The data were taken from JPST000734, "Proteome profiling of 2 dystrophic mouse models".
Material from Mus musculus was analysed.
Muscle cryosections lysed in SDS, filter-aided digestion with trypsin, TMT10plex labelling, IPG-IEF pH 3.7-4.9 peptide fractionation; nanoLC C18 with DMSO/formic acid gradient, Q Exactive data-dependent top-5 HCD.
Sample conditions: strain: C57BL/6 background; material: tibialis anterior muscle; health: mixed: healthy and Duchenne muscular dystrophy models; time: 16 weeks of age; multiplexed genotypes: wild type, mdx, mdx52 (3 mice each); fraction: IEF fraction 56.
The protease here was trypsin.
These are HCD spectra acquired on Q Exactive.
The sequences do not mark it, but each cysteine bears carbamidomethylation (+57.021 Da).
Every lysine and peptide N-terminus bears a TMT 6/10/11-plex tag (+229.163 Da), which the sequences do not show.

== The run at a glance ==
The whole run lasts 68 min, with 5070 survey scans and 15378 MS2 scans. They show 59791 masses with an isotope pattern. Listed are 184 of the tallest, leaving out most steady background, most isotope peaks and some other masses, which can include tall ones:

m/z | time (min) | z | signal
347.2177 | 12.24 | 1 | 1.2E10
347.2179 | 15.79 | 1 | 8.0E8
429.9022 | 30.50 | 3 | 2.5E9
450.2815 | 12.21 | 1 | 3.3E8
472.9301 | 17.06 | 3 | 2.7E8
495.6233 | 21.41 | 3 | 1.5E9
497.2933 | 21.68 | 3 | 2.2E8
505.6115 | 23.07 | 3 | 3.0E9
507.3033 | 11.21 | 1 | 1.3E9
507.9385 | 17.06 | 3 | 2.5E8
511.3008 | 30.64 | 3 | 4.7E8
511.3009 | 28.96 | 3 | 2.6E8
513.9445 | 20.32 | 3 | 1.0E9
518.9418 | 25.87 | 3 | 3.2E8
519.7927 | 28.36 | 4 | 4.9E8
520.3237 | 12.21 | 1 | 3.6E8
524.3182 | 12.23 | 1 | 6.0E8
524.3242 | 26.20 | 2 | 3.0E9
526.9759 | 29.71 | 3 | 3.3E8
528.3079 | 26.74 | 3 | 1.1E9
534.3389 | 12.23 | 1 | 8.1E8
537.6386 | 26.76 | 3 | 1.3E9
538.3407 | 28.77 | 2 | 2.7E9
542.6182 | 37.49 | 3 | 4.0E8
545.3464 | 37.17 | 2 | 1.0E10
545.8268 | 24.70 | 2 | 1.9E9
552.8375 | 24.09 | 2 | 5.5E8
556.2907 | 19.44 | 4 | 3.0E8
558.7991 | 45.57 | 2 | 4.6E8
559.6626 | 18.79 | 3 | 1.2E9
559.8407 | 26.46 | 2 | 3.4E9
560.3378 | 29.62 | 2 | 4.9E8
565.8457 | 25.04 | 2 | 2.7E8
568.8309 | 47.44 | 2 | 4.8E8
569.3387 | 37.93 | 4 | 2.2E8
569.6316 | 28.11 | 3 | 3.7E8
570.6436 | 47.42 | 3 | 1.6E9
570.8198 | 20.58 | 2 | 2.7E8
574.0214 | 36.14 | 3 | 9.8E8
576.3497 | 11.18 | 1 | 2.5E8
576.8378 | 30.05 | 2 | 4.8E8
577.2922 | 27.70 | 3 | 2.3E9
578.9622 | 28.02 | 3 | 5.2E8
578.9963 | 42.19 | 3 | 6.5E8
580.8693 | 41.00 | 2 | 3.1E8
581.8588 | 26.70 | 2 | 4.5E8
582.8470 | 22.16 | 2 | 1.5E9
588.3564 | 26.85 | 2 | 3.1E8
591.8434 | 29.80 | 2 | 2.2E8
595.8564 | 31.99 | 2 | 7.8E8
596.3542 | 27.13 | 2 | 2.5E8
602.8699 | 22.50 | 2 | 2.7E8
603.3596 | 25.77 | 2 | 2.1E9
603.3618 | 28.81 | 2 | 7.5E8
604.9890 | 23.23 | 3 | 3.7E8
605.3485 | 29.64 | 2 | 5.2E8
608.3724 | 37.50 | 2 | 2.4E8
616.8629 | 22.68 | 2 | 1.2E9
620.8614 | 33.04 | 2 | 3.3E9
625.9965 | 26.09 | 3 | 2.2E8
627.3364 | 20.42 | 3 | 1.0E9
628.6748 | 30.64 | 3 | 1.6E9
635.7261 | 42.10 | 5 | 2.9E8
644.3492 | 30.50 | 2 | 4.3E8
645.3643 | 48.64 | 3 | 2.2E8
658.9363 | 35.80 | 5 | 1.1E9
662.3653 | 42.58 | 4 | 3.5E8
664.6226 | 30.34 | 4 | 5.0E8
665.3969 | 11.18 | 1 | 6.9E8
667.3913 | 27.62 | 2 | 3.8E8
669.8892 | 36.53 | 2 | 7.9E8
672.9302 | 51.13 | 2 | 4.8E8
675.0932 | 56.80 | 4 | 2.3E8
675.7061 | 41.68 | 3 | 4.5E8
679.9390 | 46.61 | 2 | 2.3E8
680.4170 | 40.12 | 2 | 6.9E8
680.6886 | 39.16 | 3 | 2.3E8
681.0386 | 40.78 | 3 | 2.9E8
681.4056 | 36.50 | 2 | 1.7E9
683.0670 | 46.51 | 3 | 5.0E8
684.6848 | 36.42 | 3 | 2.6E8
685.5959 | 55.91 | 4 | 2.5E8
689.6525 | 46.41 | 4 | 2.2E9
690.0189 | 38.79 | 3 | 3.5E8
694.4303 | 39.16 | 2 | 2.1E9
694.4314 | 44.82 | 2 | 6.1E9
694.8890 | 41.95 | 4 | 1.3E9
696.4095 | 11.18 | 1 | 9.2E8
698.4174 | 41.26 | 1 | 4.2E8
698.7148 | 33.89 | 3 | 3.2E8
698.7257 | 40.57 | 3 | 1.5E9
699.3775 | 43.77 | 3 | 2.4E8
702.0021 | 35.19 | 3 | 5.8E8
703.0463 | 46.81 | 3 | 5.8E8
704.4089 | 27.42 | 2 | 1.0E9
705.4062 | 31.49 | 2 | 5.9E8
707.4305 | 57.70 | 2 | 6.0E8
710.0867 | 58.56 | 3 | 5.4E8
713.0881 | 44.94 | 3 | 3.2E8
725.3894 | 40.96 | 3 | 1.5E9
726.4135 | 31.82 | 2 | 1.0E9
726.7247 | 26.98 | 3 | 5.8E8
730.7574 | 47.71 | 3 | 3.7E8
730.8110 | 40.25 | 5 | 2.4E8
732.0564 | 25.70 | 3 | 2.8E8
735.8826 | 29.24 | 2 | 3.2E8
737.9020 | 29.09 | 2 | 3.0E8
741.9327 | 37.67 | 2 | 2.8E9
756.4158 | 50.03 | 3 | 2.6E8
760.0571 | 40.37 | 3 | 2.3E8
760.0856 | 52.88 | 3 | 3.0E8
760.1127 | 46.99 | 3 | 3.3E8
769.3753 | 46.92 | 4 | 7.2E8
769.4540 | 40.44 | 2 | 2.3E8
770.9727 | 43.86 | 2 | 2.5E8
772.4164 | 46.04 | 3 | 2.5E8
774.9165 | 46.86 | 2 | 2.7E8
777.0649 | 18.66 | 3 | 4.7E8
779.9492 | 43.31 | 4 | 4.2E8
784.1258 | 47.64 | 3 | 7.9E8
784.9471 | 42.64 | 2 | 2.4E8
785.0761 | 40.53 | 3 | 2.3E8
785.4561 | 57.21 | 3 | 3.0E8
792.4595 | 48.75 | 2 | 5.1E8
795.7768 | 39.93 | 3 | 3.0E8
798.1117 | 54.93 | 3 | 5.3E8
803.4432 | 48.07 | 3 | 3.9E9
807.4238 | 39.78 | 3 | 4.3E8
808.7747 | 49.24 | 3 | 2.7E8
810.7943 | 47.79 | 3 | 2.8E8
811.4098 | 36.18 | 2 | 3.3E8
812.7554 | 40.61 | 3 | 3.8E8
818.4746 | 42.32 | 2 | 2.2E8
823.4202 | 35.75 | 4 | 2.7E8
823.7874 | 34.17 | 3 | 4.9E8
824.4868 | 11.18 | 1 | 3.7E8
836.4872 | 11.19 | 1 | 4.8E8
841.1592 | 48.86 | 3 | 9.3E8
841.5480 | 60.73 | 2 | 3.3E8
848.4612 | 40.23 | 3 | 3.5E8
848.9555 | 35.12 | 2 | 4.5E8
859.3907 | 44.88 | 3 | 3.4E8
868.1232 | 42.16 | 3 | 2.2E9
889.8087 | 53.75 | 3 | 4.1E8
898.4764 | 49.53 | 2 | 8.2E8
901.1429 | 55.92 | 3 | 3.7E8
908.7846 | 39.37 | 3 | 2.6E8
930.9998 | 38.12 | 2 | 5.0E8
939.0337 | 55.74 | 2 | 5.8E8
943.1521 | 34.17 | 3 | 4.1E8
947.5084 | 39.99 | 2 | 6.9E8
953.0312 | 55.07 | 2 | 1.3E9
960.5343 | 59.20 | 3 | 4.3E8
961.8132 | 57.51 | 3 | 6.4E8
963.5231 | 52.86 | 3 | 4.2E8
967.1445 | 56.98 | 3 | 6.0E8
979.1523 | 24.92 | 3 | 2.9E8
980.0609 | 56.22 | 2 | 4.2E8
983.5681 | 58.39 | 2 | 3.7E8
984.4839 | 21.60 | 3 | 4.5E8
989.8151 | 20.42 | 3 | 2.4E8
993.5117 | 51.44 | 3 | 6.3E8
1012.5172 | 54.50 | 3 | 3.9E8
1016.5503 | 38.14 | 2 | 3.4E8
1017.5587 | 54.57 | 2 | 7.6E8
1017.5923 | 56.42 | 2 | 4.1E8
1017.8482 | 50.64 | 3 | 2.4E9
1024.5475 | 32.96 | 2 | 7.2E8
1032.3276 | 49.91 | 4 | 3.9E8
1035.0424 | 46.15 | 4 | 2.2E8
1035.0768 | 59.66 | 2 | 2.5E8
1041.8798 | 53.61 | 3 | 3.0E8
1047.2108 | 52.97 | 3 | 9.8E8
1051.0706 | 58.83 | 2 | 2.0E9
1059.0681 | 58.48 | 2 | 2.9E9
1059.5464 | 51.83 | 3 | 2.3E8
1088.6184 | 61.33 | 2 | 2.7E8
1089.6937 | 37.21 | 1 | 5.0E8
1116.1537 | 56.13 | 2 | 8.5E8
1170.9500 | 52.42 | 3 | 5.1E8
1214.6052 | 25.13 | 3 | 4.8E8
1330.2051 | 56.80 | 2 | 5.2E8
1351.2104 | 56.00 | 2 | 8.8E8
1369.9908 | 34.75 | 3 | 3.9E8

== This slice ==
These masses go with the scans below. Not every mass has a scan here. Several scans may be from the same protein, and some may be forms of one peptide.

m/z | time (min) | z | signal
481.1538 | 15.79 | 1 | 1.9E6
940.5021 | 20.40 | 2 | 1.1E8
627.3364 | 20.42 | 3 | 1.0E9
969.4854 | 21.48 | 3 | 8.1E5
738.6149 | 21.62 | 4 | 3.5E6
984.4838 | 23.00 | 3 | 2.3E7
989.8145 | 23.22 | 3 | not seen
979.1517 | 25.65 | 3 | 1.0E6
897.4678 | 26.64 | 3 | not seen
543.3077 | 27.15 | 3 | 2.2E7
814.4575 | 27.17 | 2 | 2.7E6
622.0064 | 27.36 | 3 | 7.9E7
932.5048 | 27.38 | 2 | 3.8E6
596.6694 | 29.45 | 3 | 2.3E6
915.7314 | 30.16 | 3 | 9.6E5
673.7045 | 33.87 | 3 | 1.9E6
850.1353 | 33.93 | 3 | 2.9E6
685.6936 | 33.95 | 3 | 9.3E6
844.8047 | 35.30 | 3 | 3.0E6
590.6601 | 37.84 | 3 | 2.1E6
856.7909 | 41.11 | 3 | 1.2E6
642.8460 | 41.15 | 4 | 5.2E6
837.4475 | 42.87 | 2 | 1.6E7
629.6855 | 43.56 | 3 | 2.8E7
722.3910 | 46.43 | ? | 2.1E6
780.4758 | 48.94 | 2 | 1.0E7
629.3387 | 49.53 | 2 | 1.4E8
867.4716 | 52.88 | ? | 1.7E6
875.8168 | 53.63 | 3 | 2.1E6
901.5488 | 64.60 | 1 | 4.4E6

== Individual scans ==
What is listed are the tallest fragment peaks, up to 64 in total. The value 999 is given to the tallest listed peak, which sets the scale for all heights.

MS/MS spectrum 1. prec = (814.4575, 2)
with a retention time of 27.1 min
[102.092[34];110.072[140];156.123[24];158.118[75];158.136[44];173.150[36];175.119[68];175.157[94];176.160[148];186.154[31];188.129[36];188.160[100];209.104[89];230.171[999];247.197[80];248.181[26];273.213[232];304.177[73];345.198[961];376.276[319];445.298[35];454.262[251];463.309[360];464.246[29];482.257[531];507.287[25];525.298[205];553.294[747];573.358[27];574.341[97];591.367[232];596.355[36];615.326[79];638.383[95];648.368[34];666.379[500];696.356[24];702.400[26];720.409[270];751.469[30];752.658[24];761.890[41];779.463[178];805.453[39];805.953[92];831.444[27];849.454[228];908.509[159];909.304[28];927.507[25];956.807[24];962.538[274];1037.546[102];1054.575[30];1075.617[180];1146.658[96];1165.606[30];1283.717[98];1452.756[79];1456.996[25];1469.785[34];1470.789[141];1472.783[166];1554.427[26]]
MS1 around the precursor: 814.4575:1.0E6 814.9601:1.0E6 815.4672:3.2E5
Possible sequences:
  DHALLEEQSK [very strong, 99%]
Peak annotations: whole tag = 230.171 | b1 = 345.198 | b3 = 553.294 | b2 = 482.257 | b4 = 666.379 | y2 = 463.309 | y1 = 376.276 | y6 = 962.538 | y4 = 720.409 | a2 = 454.262 | y3 = 591.367 | y5 = 849.454 | a3 = 525.298 | y7 = 1075.617 | b5 = 779.463 | b6 = 908.509 | H immonium = 110.072 | b7 = 1037.546 | y9 = 1283.717 | y3-NH3 = 574.341 | y8 = 1146.658 | a4 = 638.383 | internal HA = 209.104 | p-H2O(2+) = 805.453 | y2-H2O = 445.298 | b4-H2O = 648.368 | a5 = 751.469 | b8 = 1165.606 | b2-H2O = 464.246 | y3-H2O = 573.358 | y5-H2O = 831.444 | y4-H2O = 702.400

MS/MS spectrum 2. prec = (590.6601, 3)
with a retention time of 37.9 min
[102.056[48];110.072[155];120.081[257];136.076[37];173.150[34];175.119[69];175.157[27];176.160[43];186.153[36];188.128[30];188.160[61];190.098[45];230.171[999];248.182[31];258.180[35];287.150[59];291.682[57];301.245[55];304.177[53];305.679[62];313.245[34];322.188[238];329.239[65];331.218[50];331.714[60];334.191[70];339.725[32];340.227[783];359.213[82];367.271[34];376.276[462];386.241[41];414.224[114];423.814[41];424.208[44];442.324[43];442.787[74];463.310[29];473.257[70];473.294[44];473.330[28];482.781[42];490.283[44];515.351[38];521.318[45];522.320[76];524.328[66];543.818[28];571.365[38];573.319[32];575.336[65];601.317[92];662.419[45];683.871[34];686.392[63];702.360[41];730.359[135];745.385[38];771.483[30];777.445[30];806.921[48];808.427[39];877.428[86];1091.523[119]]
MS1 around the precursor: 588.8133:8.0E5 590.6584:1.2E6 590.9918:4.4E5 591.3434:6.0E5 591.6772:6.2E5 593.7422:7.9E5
Possible sequences:
  ENQEFVN(deam)FRK [very strong, 99%]
Peak annotations: whole tag = 230.171 | y3(2+) = 340.227 | y1 = 376.276 | F immonium = 120.081 | b4 = 730.359 | b7 = 1091.523 | b3 = 601.317 | b5 = 877.428 | b1 = 359.213 | b2 = 473.257 | y3-NH3(2+) = 331.714 | internal FR = 304.177 | a1 = 331.218 | E immonium = 102.056 | y3-NH3 = 662.419 | a4 = 702.360 | y2-NH3 = 515.351 | y2-NH3(2+) = 258.180 | a3 = 573.319 | y4-NH3 = 777.445

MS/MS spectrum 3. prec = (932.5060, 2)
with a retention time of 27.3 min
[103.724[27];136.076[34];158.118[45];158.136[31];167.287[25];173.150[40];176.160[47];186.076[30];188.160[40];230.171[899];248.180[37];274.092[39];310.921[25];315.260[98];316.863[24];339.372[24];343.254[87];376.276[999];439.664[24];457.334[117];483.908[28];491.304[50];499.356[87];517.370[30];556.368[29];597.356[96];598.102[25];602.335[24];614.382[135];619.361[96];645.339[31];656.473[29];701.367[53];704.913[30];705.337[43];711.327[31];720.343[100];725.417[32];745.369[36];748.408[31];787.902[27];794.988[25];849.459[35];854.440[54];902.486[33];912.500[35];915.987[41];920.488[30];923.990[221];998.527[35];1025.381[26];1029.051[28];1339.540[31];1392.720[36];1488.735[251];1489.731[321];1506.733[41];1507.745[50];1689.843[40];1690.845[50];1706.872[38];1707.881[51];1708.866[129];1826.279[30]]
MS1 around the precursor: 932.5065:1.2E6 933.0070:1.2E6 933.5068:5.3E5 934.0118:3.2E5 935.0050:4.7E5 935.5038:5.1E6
Possible sequences:
  IRDQMAATEQDK [very strong, 99%]
Peak annotations: y1 = 376.276 | whole tag = 230.171 | b11 13C = 1489.731 | b11 = 1488.735 | p-NH3(2+) = 923.990 | b3 = 614.382 | a1 = 315.260 | b3-NH3 = 597.356 | y3 = 619.361 | b2 = 499.356 | b1 = 343.254 | y2 = 491.304 | b7-NH3 = 998.527 | y5 = 849.459 | y6-H2O = 902.486 | b4-NH3 = 725.417 | y4 = 748.408 | y6 = 920.488 | y3-NH3 = 602.335

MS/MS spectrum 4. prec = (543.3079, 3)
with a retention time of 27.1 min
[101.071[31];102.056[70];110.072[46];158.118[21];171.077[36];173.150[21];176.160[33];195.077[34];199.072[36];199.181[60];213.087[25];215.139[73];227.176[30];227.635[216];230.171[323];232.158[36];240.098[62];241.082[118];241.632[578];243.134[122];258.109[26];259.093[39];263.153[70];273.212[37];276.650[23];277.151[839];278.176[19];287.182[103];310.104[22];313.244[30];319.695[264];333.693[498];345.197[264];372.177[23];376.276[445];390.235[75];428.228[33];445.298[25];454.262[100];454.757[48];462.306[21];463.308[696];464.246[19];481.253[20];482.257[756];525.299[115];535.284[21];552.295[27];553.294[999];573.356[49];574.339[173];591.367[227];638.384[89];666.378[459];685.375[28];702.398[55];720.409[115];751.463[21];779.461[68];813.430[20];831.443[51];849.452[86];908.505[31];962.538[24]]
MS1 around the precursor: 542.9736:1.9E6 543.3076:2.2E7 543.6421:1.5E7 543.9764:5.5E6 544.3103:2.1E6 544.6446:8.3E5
Same neutral mass as scan 1, in a different charge state and at about the same time. Shared peaks include scan 1's b5, b6, y1, y2, y3, y4, y5 and y6.
Possible sequences:
  DHALLEEQSK [very strong, 99%]
Peak annotations: b3 = 553.294 | b3(2+) = 277.151 | b2 = 482.257 | y2 = 463.308 | b2(2+) = 241.632 | b4(2+) = 333.693 | b4 = 666.378 | y1 = 376.276 | whole tag = 230.171 | b1 = 345.197 | y3 = 591.367 | y3-NH3 = 574.339 | internal LE = 243.134 | internal EE-H2O = 241.082 | a3 = 525.299 | y4 = 720.409 | y3-H2O(2+) = 287.182 | a2 = 454.262 | a4 = 638.384 | y5 = 849.452 | b5(2+) = 390.235 | internal LE-CO = 215.139 | E immonium = 102.056 | b5 = 779.461 | internal EQ-H2O = 240.098 | internal LL-CO = 199.181 | y4-H2O = 702.398 | y5-H2O = 831.443 | y3-H2O = 573.356 | b6(2+) = 454.757 | H immonium = 110.072 | internal EE = 259.093 | y2(2+) = 232.158 | Q immonium = 101.071 | b6 = 908.505 | internal LL = 227.176 | internal EQ = 258.109 | y2-H2O = 445.298 | y6 = 962.538 | internal LEE = 372.177 | a5 = 751.463 | b3-H2O = 535.284 | b2-H2O = 464.246

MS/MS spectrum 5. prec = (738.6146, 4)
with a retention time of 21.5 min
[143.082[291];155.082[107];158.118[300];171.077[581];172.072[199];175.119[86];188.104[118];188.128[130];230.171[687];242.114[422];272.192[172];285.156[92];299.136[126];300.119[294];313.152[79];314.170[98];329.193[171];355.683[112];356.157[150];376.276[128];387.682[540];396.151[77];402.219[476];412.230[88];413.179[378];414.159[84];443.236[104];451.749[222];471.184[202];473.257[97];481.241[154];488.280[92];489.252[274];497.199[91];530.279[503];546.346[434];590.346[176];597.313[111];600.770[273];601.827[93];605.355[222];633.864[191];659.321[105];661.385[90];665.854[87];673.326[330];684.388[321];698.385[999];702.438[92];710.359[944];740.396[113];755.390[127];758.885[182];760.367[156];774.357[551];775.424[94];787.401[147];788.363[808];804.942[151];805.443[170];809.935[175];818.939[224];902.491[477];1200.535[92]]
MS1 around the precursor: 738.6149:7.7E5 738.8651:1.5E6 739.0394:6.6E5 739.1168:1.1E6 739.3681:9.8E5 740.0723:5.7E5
Possible sequences:
  GDAGPAGPKGEPGSP(ox)GENGAP(ox)GQM(ox)GPR [very weak, 35%]
Peak annotations: b11(2+) = 698.385 | y7-CH4SO = 710.359 | whole tag = 230.171 | y7 = 774.357 | y7(2+) = 387.682 | b4 = 530.279 | b2 = 402.219 | internal PGS = 242.114 | internal P(ox)GE = 300.119 | b14(2+) = 818.939 | b9(2+) = 605.355 | internal P(ox)GENG = 471.184 | b10(2+) = 633.864 | b14-H2O(2+) = 809.935 | y3 = 329.193 | internal NGAP(ox) = 356.157 | b7 = 755.390 | internal P(ox)GQ = 299.136 | y7-CH4SO(2+) = 355.683 | y6-CH4SO = 597.313 | b3 = 473.257 | b13(2+) = 775.424 | y4-CH4SO = 412.230 | y1 = 175.119

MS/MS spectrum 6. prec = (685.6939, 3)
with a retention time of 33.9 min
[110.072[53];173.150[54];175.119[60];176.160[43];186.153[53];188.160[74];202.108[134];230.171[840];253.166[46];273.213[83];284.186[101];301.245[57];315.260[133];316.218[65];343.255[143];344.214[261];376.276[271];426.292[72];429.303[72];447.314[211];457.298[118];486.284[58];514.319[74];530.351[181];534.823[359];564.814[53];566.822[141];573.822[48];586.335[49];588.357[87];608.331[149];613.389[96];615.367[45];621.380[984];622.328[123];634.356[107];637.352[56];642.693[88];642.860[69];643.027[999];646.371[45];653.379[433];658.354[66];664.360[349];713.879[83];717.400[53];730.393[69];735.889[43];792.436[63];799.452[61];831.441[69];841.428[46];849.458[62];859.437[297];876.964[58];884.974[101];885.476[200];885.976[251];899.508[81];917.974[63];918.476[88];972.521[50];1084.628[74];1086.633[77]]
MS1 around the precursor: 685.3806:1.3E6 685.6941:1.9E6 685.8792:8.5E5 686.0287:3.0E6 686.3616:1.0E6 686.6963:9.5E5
Possible sequences:
  NLGESEIRDAM(ox)M(ox)AK [very strong, 99%]
Peak annotations: whole tag = 230.171 | p-CH4SO(3+) = 664.360 | b6 = 859.437 | y1 = 376.276 | b1 = 344.214 | y2 = 447.314 | y3-CH4SO = 530.351 | b9(2+) = 622.328 | b2 = 457.298 | b3 = 514.319 | a2 = 429.303 | b5 = 730.393 | a6 = 831.441 | a1 = 316.218 | b8(2+) = 564.814 | b7 = 972.521 | b6-H2O = 841.428

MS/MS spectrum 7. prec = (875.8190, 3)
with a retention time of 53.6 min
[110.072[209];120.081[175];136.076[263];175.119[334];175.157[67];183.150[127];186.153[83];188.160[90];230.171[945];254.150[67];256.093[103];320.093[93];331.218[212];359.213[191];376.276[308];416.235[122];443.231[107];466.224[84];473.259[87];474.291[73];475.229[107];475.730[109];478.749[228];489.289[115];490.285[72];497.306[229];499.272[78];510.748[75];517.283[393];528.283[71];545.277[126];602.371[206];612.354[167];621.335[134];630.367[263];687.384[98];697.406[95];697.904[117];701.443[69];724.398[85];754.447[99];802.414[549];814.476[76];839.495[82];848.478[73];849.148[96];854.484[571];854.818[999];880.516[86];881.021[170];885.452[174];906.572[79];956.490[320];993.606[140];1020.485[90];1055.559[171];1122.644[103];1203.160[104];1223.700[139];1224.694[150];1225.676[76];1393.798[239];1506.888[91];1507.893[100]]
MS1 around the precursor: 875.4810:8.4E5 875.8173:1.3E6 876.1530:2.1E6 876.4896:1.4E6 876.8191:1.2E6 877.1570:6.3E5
Possible sequences:
  EGTIGDM(ox)AVLGITESFQVKR [very strong, 99%]
Peak annotations: p-CH4SO(3+) 13C = 854.818 | whole tag = 230.171 | p-CH4SO(3+) = 854.484 | b6 = 802.414 | b3 = 517.283 | y1 = 175.119 | b8-CH4SO = 956.490 | b4 = 630.367 | y10 = 1393.798 | y6(2+) = 497.306 | a1 = 331.218 | a4 = 602.371 | b1 = 359.213 | F immonium = 120.081 | b7-CH4SO = 885.452 | b9-CH4SO = 1055.559 | y8(2+) = 612.354 | y8 13C = 1224.694 | y6 = 993.606 | y8 = 1223.700 | b2 = 416.235 | y10(2+) 13C = 697.904 | a3 = 489.289 | y7 = 1122.644 | y11 13C = 1507.893 | b5 = 687.384 | y10(2+) = 697.406 | internal GDM(ox) = 320.093 | y11 = 1506.888 | b8 = 1020.485 | y5 = 906.572 | b3-H2O = 499.272

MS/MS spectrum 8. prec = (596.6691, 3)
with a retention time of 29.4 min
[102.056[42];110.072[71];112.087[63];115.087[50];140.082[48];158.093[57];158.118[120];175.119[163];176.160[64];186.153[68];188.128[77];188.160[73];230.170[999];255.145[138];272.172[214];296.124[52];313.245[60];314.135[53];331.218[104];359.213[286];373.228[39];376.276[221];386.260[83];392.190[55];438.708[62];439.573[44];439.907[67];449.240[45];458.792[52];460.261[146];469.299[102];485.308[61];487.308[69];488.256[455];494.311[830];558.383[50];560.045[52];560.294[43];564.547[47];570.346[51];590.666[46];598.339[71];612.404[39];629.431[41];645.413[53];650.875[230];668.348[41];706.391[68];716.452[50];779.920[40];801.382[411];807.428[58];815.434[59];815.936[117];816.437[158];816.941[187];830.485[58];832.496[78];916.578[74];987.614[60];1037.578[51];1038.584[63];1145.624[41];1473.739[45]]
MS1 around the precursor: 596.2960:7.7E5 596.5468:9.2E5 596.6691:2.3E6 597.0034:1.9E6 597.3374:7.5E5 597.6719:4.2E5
Possible sequences:
  EEPTDASSLKPR [very strong, 99%]
Peak annotations: whole tag = 230.170 | y7(2+) = 494.311 | b2 = 488.256 | b5 = 801.382 | b1 = 359.213 | y10(2+) = 650.875 | y2 = 272.172 | y1 = 175.119 | a2 = 460.261 | y2-NH3 = 255.145 | a1 = 331.218 | y6 = 916.578 | y11-H2O(2+) = 706.391 | R-NH3 immonium = 112.087 | y7-H2O(2+) = 485.308 | y7 = 987.614 | y1-NH3 = 158.093 | internal SSLK = 645.413 | internal PTD = 314.135 | internal PTD-H2O = 296.124 | y6(2+) = 458.792 | internal SLK = 558.383 | p-H2O(3+) = 590.666 | E immonium = 102.056 | b4-H2O = 668.348 | y3 = 629.431 | y3-NH3 = 612.404

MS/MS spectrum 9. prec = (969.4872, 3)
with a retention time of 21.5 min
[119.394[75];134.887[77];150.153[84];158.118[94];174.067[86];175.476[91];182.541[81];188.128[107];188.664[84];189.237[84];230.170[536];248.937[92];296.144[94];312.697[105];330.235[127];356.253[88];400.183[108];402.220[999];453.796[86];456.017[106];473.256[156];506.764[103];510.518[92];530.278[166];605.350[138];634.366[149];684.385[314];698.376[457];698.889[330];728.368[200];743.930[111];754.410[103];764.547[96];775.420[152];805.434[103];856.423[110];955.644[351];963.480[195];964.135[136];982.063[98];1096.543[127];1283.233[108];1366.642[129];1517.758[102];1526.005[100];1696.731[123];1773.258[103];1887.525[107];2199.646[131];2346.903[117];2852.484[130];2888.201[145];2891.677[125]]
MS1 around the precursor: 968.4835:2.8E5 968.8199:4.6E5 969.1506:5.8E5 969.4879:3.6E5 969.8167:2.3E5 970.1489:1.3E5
Possible sequences:
  GDAGPAGPKGEPGSPGEN(deam)GAPGQMGPR isolated at M+2 [weak, 50%]
  GDAGPAGPKGEPGSPGENGAPGQ(deam)MGPR isolated at M+2 [very weak, 5%]
Peak annotations (first sequence): b2 = 402.220 | whole tag = 230.170 | b6 = 698.376 | b4 = 530.278 | b3 = 473.256 | b13(2+) = 775.420 | b9(2+) = 605.350

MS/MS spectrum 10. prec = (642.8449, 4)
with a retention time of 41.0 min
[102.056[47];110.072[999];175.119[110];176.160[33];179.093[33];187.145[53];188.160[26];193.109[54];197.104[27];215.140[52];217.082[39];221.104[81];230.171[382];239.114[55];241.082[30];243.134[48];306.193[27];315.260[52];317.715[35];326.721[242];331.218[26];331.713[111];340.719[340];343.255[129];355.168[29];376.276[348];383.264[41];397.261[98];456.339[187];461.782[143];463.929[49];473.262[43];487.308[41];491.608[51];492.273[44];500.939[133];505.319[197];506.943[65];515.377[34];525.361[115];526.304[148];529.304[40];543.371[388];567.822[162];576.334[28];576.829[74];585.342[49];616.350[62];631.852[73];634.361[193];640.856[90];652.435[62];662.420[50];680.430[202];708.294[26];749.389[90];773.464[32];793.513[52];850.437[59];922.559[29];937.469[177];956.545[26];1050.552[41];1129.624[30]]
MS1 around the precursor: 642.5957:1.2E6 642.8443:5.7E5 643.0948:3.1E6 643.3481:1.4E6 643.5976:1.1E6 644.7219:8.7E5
Possible sequences:
  LLSHLEETQHTISTDEEK [very strong, 99%]
Peak annotations: H immonium = 110.072 | b3 = 543.371 | whole tag = 230.171 | y1 = 376.276 | b4(2+) = 340.719 | b4 = 680.430 | y2 = 505.319 | y3 = 634.361 | b2 = 456.339 | y6 = 937.469 | b8-H2O(2+) = 567.822 | b7(2+) = 526.304 | b6(2+) = 461.782 | b1 = 343.255 | b3-H2O = 525.361 | b4-H2O(2+) = 331.713 | b5(2+) = 397.261 | b9(2+) = 640.856 | y4 = 749.389 | internal HT-H2O = 221.104 | b8(2+) = 576.829 | b9-H2O(2+) = 631.852 | b11(3+) = 506.943 | y3-H2O = 616.350 | a4 = 652.435 | y5 = 850.437 | internal HT = 239.114 | internal TI-CO = 187.145 | internal TI = 215.140 | a1 = 315.260 | b5 = 793.513 | b4-H2O = 662.420 | internal LE = 243.134 | E immonium = 102.056 | b10(3+) = 473.262 | y7 = 1050.552 | y2-H2O = 487.308 | internal TD = 217.082 | a3 = 515.377 | b6 = 922.559

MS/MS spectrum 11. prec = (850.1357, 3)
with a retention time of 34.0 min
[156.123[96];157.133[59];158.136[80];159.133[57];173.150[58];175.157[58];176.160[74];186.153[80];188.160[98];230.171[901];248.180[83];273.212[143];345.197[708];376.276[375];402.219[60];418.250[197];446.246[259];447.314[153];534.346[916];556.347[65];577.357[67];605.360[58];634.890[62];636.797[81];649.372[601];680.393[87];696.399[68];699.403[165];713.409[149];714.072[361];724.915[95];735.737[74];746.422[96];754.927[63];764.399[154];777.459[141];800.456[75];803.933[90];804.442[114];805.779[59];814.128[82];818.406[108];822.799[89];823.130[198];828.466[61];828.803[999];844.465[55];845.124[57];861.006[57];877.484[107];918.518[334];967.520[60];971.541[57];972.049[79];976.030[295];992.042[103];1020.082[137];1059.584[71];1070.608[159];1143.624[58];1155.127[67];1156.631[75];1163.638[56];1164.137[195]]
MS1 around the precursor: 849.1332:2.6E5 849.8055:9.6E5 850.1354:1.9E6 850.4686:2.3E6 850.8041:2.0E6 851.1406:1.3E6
Possible sequences:
  DTPPKRE(me)EM(ox)VLDDSAK [weak, 45%]
  DTPPKREE(me)M(ox)VLDDSAK [weak, 45%]
Peak annotations (first sequence): p-CH4SO(3+) = 828.803 | y3 = 534.346 | whole tag = 230.171 | b1 = 345.197 | y4 = 649.372 | y1 = 376.276 | b2 = 446.246 | a2 = 418.250 | y5 = 764.399 | y2 = 447.314 | b8(2+) = 713.409 | y6 = 877.484 | y8-CH4SO = 1059.584 | b6(2+) = 577.357 | p-NH3(3+) = 844.465

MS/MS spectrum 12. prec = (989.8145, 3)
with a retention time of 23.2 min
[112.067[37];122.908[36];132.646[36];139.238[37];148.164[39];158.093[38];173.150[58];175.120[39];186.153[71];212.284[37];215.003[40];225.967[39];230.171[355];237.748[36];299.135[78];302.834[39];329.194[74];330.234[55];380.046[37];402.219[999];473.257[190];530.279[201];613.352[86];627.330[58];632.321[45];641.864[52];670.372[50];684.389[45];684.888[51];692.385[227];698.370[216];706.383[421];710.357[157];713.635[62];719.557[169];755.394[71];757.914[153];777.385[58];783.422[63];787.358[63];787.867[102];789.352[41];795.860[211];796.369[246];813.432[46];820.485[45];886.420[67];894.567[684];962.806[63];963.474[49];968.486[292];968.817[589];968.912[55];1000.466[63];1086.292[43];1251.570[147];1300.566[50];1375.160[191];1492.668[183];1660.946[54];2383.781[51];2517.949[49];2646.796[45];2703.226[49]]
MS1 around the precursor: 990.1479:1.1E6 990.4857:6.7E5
Possible sequences:
  GDAGPAGP(ox)KGEP(ox)GSP(ox)GENGAP(ox)GQMGPR [very weak, 20%]
  GDAGPAGP(ox)KGEP(ox)GSP(ox)GENGAPGQM(ox)GPR [very weak, 20%]
Peak annotations (first sequence): b2 = 402.219 | b11(2+) = 706.383 | whole tag = 230.171 | b6 = 698.370 | b4 = 530.279 | b3 = 473.257 | b9(2+) = 613.352 | internal P(ox)GQ = 299.135 | y3 = 329.194 | b7 = 755.394 | y9 = 886.420 | y10 = 1000.466 | b5 = 627.330 | b10(2+) = 641.864 | a6 = 670.372 | y1 = 175.120 | y1-NH3 = 158.093

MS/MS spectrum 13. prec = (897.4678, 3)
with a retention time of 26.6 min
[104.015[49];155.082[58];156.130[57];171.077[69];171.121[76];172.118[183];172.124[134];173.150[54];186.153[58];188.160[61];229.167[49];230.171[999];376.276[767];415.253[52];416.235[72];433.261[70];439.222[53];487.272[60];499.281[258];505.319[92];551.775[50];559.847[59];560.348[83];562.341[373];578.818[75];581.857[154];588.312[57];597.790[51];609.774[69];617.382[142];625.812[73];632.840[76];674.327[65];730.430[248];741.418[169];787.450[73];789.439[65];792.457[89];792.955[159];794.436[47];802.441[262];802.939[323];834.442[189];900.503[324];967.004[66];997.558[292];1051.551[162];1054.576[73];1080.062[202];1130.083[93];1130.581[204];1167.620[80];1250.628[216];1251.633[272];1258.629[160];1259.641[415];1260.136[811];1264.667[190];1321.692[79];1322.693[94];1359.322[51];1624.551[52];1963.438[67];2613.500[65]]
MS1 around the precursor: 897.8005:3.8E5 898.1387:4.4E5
Possible sequences:
  GETGP(ox)AGRP(ox)GEVGPP(ox)GPP(ox)GPAGEK [moderate, 70%]
Peak annotations: whole tag = 230.171 | y1 = 376.276 | y3 = 562.341 | y7 = 900.503 | y8 = 997.558 | y8(2+) = 499.281 | y5 = 730.430 | y11 = 1264.667 | y12 13C = 1322.693 | y2 = 505.319 | y10 = 1167.620 | y12 = 1321.692 | y11(2+) = 632.840 | y9 = 1054.576 | y6 = 787.450 | b2 = 416.235 | y18(2+) = 967.004

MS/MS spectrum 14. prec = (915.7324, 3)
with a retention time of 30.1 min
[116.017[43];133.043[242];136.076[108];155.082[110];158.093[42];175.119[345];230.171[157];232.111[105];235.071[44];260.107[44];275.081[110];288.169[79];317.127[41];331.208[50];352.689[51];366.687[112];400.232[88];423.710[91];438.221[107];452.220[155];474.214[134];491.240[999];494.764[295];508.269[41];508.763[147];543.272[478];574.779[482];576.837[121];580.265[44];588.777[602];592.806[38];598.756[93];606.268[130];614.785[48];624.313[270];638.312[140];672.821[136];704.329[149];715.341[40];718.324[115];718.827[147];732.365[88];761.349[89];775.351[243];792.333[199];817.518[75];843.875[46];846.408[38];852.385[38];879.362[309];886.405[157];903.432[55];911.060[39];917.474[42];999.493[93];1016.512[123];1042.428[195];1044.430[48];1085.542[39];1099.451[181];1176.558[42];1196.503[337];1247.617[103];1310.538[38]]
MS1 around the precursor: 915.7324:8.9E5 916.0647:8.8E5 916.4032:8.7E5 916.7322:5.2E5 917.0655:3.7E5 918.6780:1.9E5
Possible sequences:
  GRCENGLCVCNPGYSGEDCGVR [very strong, 99%]
Peak annotations: y4 = 491.240 | b8(2+) = 588.777 | y1 = 175.119 | y11 = 1196.503 | y8 = 879.362 | b11(2+) = 775.351 | C(cam) immonium = 133.043 | y7 = 792.333 | y9 = 1042.428 | y10 = 1099.451 | b6-NH3 = 886.405 | whole tag = 230.171 | b6(2+) = 452.220 | b7(2+) = 508.763 | b10(2+) 13C = 718.827 | b9(2+) = 638.312 | y4-NH3 = 474.214 | y5 = 606.268 | b7 = 1016.512 | b10(2+) = 718.324 | b4(2+) = 366.687 | internal PG = 155.082 | internal CN = 275.081 | Y immonium = 136.076 | internal CV-CO = 232.111 | b7-NH3 = 999.493 | y11(2+) = 598.756 | b5(2+) = 423.710 | b4 = 732.365 | b6 = 903.432 | y3 = 331.208 | b13-NH3(2+) = 843.875 | b8-NH3(2+) = 580.265 | internal CV = 260.107 | b8 = 1176.558 | y1-NH3 = 158.093 | internal CGV = 317.127 | b4-NH3 = 715.341 | b13(2+) = 852.385 | b5 = 846.408 | y12 = 1310.538

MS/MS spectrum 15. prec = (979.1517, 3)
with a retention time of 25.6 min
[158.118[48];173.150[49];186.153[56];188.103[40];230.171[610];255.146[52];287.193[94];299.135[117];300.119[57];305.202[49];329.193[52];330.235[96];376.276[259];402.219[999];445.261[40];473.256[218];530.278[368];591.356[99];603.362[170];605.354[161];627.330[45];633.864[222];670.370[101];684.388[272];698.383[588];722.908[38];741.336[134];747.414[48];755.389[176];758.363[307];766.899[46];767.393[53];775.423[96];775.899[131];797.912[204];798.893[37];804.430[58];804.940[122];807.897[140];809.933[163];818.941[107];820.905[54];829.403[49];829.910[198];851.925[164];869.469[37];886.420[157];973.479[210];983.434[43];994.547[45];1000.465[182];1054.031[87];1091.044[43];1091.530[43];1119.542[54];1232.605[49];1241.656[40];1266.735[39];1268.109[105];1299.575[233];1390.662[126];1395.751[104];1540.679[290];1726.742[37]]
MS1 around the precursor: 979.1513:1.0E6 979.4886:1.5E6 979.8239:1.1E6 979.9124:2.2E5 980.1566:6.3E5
Possible sequences:
  GDAGPAGPKGEPGSP(ox)GENGAP(ox)GQMGPR [weak, 50%]
  GDAGPAGPKGEPGSP(ox)GENGAPGQM(ox)GPR [very weak, 25%]
Peak annotations (first sequence): b2 = 402.219 | whole tag = 230.171 | b11(2+) = 698.383 | b4 = 530.278 | y7 = 758.363 | y16 = 1540.679 | y13 = 1299.575 | b10(2+) = 633.864 | b3 = 473.256 | p-NH3(3+) = 973.479 | y10 = 1000.465 | b7 = 755.389 | b14-H2O(2+) = 809.933 | b9(2+) = 605.354 | y9 = 886.420 | y7-NH3 = 741.336 | internal P(ox)GQ = 299.135 | b14(2+) = 818.941 | b13(2+) = 775.423 | b1 = 287.193 | b19(2+) = 1054.031 | internal P(ox)GE = 300.119 | y21(2+) = 1119.542 | y2-NH3 = 255.146 | y3 = 329.193 | y8 = 829.403 | b5 = 627.330 | y10-NH3 = 983.434 | a3 = 445.261 | y18 = 1726.742

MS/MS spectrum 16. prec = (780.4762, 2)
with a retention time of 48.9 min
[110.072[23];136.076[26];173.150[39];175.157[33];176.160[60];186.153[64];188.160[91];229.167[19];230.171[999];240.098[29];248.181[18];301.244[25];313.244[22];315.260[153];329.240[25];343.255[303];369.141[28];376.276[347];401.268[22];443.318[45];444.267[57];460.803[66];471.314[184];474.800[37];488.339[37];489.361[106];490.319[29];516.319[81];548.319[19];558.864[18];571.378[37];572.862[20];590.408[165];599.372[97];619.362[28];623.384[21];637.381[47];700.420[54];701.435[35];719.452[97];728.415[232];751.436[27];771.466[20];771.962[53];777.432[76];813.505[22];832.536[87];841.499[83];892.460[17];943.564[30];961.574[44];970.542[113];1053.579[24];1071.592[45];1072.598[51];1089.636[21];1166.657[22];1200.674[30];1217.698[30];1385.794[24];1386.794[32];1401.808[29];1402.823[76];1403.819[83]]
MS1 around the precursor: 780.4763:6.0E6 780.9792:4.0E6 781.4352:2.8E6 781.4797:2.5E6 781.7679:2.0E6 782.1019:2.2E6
Possible sequences:
  LQQEIETLK [very strong, 99%]
Peak annotations: whole tag = 230.171 | y1 = 376.276 | b1 = 343.255 | b4 = 728.415 | b2 = 471.314 | y3 = 590.408 | a1 = 315.260 | b6 = 970.542 | y2 = 489.361 | b3 = 599.372 | y4 = 719.452 | y5 = 832.536 | b5 = 841.499 | a4 = 700.420 | p-NH3(2+) = 771.962 | b7 13C = 1072.598 | b7 = 1071.592 | a2 = 443.318 | y6 = 961.574 | a3 = 571.378 | y4-H2O = 701.435 | y8-NH3 = 1200.674 | y6-H2O = 943.564 | y8 = 1217.698 | b7-H2O = 1053.579 | a5 = 813.505 | b8-H2O = 1166.657 | y7 = 1089.636 | p-H2O(2+) = 771.466

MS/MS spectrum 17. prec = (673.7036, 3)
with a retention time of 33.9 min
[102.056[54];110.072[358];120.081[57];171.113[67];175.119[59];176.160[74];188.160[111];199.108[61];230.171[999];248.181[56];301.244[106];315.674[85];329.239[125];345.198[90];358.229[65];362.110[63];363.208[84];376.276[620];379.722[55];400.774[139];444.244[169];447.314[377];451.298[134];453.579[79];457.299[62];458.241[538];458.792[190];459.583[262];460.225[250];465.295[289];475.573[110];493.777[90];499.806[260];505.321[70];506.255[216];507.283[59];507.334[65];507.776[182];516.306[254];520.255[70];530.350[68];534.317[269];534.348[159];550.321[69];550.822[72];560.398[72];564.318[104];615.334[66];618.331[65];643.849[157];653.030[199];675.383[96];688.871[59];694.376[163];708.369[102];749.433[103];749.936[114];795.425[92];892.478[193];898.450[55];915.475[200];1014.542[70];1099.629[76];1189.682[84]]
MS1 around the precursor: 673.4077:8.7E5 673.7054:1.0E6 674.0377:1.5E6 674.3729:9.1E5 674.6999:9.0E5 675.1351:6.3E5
Possible sequences:
  ERDGVEVLPTCSAK [very strong, 99%]
Peak annotations: whole tag = 230.171 | y1 = 376.276 | b6(2+) = 458.241 | y2 = 447.314 | b6 = 915.475 | y6 = 892.478 | b7(2+) = 507.776 | y4 = 694.376 | y3 = 534.348 | b8(2+) = 564.318 | y5 = 795.425 | b3(2+) = 315.674 | b7 = 1014.542 | b6-NH3 = 898.450 | E immonium = 102.056

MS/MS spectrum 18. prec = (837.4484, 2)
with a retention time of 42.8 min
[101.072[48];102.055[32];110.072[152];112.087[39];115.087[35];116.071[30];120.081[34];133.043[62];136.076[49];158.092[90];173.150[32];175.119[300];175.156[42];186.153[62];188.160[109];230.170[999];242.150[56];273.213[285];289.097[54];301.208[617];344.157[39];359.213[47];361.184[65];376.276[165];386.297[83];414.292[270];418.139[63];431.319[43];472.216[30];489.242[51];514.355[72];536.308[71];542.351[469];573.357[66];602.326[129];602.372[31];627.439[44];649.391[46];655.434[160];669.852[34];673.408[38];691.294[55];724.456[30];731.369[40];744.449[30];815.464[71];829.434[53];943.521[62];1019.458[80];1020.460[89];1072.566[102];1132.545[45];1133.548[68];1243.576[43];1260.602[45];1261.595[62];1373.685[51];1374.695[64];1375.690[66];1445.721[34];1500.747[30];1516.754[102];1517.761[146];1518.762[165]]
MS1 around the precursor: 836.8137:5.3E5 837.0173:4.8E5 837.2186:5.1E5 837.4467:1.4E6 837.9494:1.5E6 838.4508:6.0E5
Possible sequences:
  ALQICQEIQGER [very strong, 99%]
Peak annotations: whole tag = 230.170 | b1 = 301.208 | b3 = 542.351 | y1 = 175.119 | a1 = 273.213 | b2 = 414.292 | b4 = 655.434 | y5 = 602.326 | b7 = 1072.566 | y1-NH3 = 158.092 | y8 13C = 1020.460 | a2 = 386.297 | y8 = 1019.458 | a3 = 514.355 | b5 = 815.464 | y11 13C2 = 1375.690 | y3 = 361.184 | y11 13C = 1374.695 | internal CQE = 418.139 | b6 = 943.521 | C(cam) immonium = 133.043 | y10 13C = 1261.595 | internal LQ = 242.150 | internal CQ = 289.097 | y11 = 1373.685 | y4 = 489.242 | Q immonium = 101.072 | y9 = 1132.545 | y10 = 1260.602 | a4 = 627.439 | y10-NH3 = 1243.576 | y6 = 731.369 | y3-NH3 = 344.157 | R-NH3 immonium = 112.087 | E immonium = 102.055 | y4-NH3 = 472.216

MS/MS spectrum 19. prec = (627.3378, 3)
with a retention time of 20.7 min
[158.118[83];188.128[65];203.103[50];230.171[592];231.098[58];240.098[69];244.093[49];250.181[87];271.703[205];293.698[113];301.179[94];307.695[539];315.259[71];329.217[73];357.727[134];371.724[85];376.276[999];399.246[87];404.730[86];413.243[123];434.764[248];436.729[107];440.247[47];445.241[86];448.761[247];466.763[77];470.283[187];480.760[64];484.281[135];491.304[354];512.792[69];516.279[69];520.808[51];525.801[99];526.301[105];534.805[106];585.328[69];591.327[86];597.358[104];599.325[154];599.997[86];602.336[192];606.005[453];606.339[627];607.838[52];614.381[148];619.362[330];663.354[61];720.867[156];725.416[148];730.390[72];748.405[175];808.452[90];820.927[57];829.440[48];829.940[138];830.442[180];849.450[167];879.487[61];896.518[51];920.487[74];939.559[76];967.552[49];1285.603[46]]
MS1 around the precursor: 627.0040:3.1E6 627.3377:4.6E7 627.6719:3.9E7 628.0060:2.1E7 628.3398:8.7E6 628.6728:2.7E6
Compared with scan 3, this peptide measures about 15.99 Da heavier. Shared peaks include scan 3's b3, y1, y2, y3, y4, y5 and y6.
Possible sequences:
  IRDQM(ox)AATEQDK [very strong, 99%]
Peak annotations: y1 = 376.276 | p-CH4SO(3+) 13C = 606.339 | whole tag = 230.171 | b3(2+) = 307.695 | p-CH4SO(3+) = 606.005 | y2 = 491.304 | y3 = 619.362 | y3-NH3 = 602.336 | y4 = 748.405 | y5 = 849.450 | b4-NH3 = 725.416 | b3 = 614.381 | b5-NH3(2+) = 436.729 | b3-NH3 = 597.358 | y3-H2O(2+) = 301.179 | b2(2+) = 250.181 | b5(2+) = 445.241 | b4(2+) = 371.724 | y6 = 920.487 | y4-H2O = 730.390 | a1 = 315.259 | b7(2+) = 516.279 | b6(2+) = 480.760 | internal TE = 231.098 | b6-CH4SO = 896.518 | internal TE-CO = 203.103 | b7-CH4SO = 967.552 | internal DQ = 244.093

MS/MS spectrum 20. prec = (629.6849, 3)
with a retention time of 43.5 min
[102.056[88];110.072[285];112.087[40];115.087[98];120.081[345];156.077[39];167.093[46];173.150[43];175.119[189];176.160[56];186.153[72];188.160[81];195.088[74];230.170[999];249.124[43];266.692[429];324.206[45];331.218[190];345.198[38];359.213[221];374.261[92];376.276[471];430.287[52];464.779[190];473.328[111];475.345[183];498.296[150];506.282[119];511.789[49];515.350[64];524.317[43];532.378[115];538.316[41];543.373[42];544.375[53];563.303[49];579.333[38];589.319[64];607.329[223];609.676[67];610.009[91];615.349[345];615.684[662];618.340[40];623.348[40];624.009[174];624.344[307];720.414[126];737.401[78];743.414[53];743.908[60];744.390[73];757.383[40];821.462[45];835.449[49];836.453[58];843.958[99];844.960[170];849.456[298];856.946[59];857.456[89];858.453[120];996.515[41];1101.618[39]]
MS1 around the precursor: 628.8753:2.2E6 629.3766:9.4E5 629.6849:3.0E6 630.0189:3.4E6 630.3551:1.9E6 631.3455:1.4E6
Possible sequences:
  EFTLEFSRDRK isolated at M+1 [strong, 90%]
Peak annotations: whole tag = 230.170 | y1 = 376.276 | y2(2+) = 266.692 | F immonium = 120.081 | b5 = 849.456 | b3 = 607.329 | b1 = 359.213 | a1 = 331.218 | b4 = 720.414 | b2 = 506.282 | y2 = 532.378 | E immonium = 102.056 | b3-H2O = 589.319 | y2-NH3 = 515.350 | a5 = 821.462 | y3(2+) = 324.206 | p-H2O(3+) = 623.348 | R-NH3 immonium = 112.087 | a3 = 579.333

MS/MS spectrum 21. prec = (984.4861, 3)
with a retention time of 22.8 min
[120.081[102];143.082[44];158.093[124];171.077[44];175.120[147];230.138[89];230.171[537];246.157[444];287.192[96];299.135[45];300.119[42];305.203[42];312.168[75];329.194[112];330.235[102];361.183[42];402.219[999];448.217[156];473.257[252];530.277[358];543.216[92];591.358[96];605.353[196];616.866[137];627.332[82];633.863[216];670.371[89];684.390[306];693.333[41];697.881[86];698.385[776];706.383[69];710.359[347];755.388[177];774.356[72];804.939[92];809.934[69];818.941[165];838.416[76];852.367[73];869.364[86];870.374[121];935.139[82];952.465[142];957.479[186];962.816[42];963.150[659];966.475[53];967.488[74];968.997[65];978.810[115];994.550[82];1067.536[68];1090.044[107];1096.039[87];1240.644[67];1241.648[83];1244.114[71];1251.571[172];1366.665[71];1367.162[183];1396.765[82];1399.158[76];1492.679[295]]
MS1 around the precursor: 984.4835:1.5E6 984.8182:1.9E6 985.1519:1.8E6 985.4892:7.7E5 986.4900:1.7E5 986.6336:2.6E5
Possible sequences:
  GDAGPAGPKGEPGSP(ox)GENGAP(ox)GQM(ox)GPR [very weak, 35%]
Peak annotations: b2 = 402.219 | b11(2+) = 698.385 | p-CH4SO(3+) = 963.150 | whole tag = 230.171 | b4 = 530.277 | y7-CH4SO = 710.359 | y16-CH4SO = 1492.679 | b3 = 473.257 | b10(2+) = 633.863 | b9(2+) = 605.353 | b7 = 755.388 | y13-CH4SO = 1251.571 | b14(2+) = 818.941 | y1 = 175.120 | y10-CH4SO = 952.465 | y1-NH3 = 158.093 | p-NH3(3+) = 978.810 | y3 = 329.194 | b1 = 287.192 | b5 = 627.332 | y9-CH4SO = 838.416 | y3-NH3 = 312.168 | y7 = 774.356 | b14-H2O(2+) = 809.934 | internal P(ox)GQ = 299.135 | internal P(ox)G = 171.077 | internal P(ox)G-CO = 143.082 | internal P(ox)GE = 300.119

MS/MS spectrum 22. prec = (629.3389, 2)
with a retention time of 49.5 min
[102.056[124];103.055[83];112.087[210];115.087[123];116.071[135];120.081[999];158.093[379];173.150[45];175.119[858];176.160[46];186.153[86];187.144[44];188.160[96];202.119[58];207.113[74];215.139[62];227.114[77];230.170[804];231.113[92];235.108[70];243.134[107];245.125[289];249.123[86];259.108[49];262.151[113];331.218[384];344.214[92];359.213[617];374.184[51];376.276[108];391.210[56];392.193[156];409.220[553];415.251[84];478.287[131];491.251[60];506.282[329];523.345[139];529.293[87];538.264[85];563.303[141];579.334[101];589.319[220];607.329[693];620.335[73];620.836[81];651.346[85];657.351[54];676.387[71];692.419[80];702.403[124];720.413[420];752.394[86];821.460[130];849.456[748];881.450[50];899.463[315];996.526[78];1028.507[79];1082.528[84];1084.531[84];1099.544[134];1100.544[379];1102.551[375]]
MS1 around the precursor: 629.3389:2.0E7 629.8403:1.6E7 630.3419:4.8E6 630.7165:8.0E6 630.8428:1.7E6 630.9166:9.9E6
Possible sequences:
  EFTLEFSR [very strong, 99%]
Peak annotations: F immonium = 120.081 | y1 = 175.119 | whole tag = 230.170 | b5 = 849.456 | b3 = 607.329 | b1 = 359.213 | y3 = 409.220 | b4 = 720.413 | a1 = 331.218 | y1-NH3 = 158.093 | b2 = 506.282 | y7 = 899.463 | y2-NH3 = 245.125 | b3-H2O = 589.319 | R-NH3 immonium = 112.087 | y3-NH3 = 392.193 | a2 = 478.287 | a5 = 821.460 | E immonium = 102.056 | b4-H2O = 702.403 | y2 = 262.151 | internal LE = 243.134 | a3 = 579.334 | internal FT-H2O = 231.113 | y6 = 752.394 | internal FT = 249.123 | y4 = 538.264 | y5 = 651.346 | p-H2O(2+) 13C = 620.836 | a4 = 692.419 | b6 = 996.526 | internal FS-CO = 207.113 | p-H2O(2+) = 620.335 | internal FS = 235.108 | internal TL = 215.139 | internal FTLE = 491.251 | y3-H2O = 391.210 | y7-H2O = 881.450 | internal TL-CO = 187.144

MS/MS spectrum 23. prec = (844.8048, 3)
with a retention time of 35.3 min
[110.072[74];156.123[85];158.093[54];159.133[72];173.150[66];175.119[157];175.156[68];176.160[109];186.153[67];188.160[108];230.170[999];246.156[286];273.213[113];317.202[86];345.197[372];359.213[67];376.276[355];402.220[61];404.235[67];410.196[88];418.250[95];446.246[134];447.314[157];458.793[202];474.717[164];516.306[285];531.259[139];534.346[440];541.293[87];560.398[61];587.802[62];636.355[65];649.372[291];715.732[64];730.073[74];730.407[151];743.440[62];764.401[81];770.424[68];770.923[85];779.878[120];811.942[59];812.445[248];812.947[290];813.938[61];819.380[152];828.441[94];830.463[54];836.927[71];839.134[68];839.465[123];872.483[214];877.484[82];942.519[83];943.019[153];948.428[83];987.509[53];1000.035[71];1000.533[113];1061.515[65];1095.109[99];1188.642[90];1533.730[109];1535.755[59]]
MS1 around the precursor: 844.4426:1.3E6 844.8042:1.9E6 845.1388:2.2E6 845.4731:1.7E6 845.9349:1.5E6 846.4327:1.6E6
Possible sequences:
  DTPPKREE(me)MVLDDSAK [weak, 40%]
  DTPPKRE(me)EMVLDDSAK [weak, 40%]
Peak annotations (first sequence): whole tag = 230.170 | y3 = 534.346 | b1 = 345.197 | y1 = 376.276 | y4 = 649.372 | y2 = 447.314 | b12(2+) 13C = 943.019 | y15(3+) 13C = 730.407 | b2 = 446.246 | p-NH3(3+) 13C = 839.465 | b13(2+) 13C = 1000.533 | a2 = 418.250 | a1 = 317.202 | b9-NH3(2+) 13C = 770.923 | b12(2+) = 942.519 | y6 = 877.484 | y5 = 764.401 | y15(3+) = 730.073 | b13(2+) = 1000.035 | b9-NH3(2+) = 770.424 | p-NH3(3+) = 839.134

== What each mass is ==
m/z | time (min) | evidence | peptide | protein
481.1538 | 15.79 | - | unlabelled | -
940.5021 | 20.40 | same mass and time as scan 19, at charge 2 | IRDQM(ox)AATEQDK | Atp2a1
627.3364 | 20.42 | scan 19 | IRDQM(ox)AATEQDK | Atp2a1
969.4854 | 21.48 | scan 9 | GDAGPAGPKGEPGSPGEN(deam)GAPGQMGPR isolated at M+2 (uncertain) | Col1a1, if the peptide is right
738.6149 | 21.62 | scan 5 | GDAGPAGPKGEPGSP(ox)GENGAP(ox)GQM(ox)GPR (only a guess) | Col1a1, if the peptide is right
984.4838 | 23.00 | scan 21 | GDAGPAGPKGEPGSP(ox)GENGAP(ox)GQM(ox)GPR (only a guess) | Col1a1, if the peptide is right
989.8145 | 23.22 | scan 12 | GDAGPAGP(ox)KGEP(ox)GSP(ox)GENGAP(ox)GQMGPR (only a guess) | Col1a1, if the peptide is right
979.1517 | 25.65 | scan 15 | GDAGPAGPKGEPGSP(ox)GENGAP(ox)GQMGPR (only a guess) | Col1a1, if the peptide is right
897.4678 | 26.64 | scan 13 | GETGP(ox)AGRP(ox)GEVGPP(ox)GPP(ox)GPAGEK (uncertain) | Col1a1, if the peptide is right
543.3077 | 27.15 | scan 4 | DHALLEEQSK | Actn4
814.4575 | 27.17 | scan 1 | DHALLEEQSK | Actn4
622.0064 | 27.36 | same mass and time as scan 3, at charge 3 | IRDQMAATEQDK | Atp2a1
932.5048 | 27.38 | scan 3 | IRDQMAATEQDK | Atp2a1
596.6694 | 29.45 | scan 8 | EEPTDASSLKPR | Tnxb
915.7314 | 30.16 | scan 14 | GRCENGLCVCNPGYSGEDCGVR | Tnxb
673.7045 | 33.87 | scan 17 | ERDGVEVLPTCSAK | Tacc2
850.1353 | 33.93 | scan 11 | DTPPKRE(me)EM(ox)VLDDSAK (site uncertain) | Atp2a1
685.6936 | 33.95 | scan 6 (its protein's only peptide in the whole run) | NLGESEIRDAM(ox)M(ox)AK | Psmd6 (rests on one peptide)
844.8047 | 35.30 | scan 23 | DTPPKREE(me)MVLDDSAK (only a guess) | Atp2a1, if the peptide is right
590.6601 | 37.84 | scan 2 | ENQEFVN(deam)FRK | Nipsnap2
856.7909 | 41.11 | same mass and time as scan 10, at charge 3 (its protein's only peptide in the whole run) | LLSHLEETQHTISTDEEK | Arhgef1 (rests on one peptide)
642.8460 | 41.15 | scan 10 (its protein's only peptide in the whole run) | LLSHLEETQHTISTDEEK | Arhgef1 (rests on one peptide)
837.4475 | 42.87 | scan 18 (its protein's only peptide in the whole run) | ALQICQEIQGER | Ttc19 (rests on one peptide)
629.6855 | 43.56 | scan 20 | EFTLEFSRDRK isolated at M+1 | Atp2a1 (or a close relative)
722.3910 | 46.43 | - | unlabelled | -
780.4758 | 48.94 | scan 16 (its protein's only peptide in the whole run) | LQQEIETLK | Ccdc93 (rests on one peptide)
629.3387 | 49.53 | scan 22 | EFTLEFSR | Atp2a1 (or a close relative)
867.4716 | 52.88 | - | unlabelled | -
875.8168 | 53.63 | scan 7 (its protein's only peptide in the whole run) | EGTIGDM(ox)AVLGITESFQVKR | Cct2 (rests on one peptide)
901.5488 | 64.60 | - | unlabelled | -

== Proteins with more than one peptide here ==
- Scans 3, 11, 19, 20 and 22: 4 peptides of Sarcoplasmic/endoplasmic reticulum calcium ATPase 1 (Atp2a1, Q8R429). These scans cover residues 235-246, 482-492 and 568-583 of its 994 residues. 2 of the peptides could also come from a close relative. Scan 23 may belong here too.
- Scans 8 and 14: 2 peptides of Tenascin XB (Tnxb, A0A5F8MPH8). These scans cover residues 275-296 and 2507-2518 of its 4356 residues.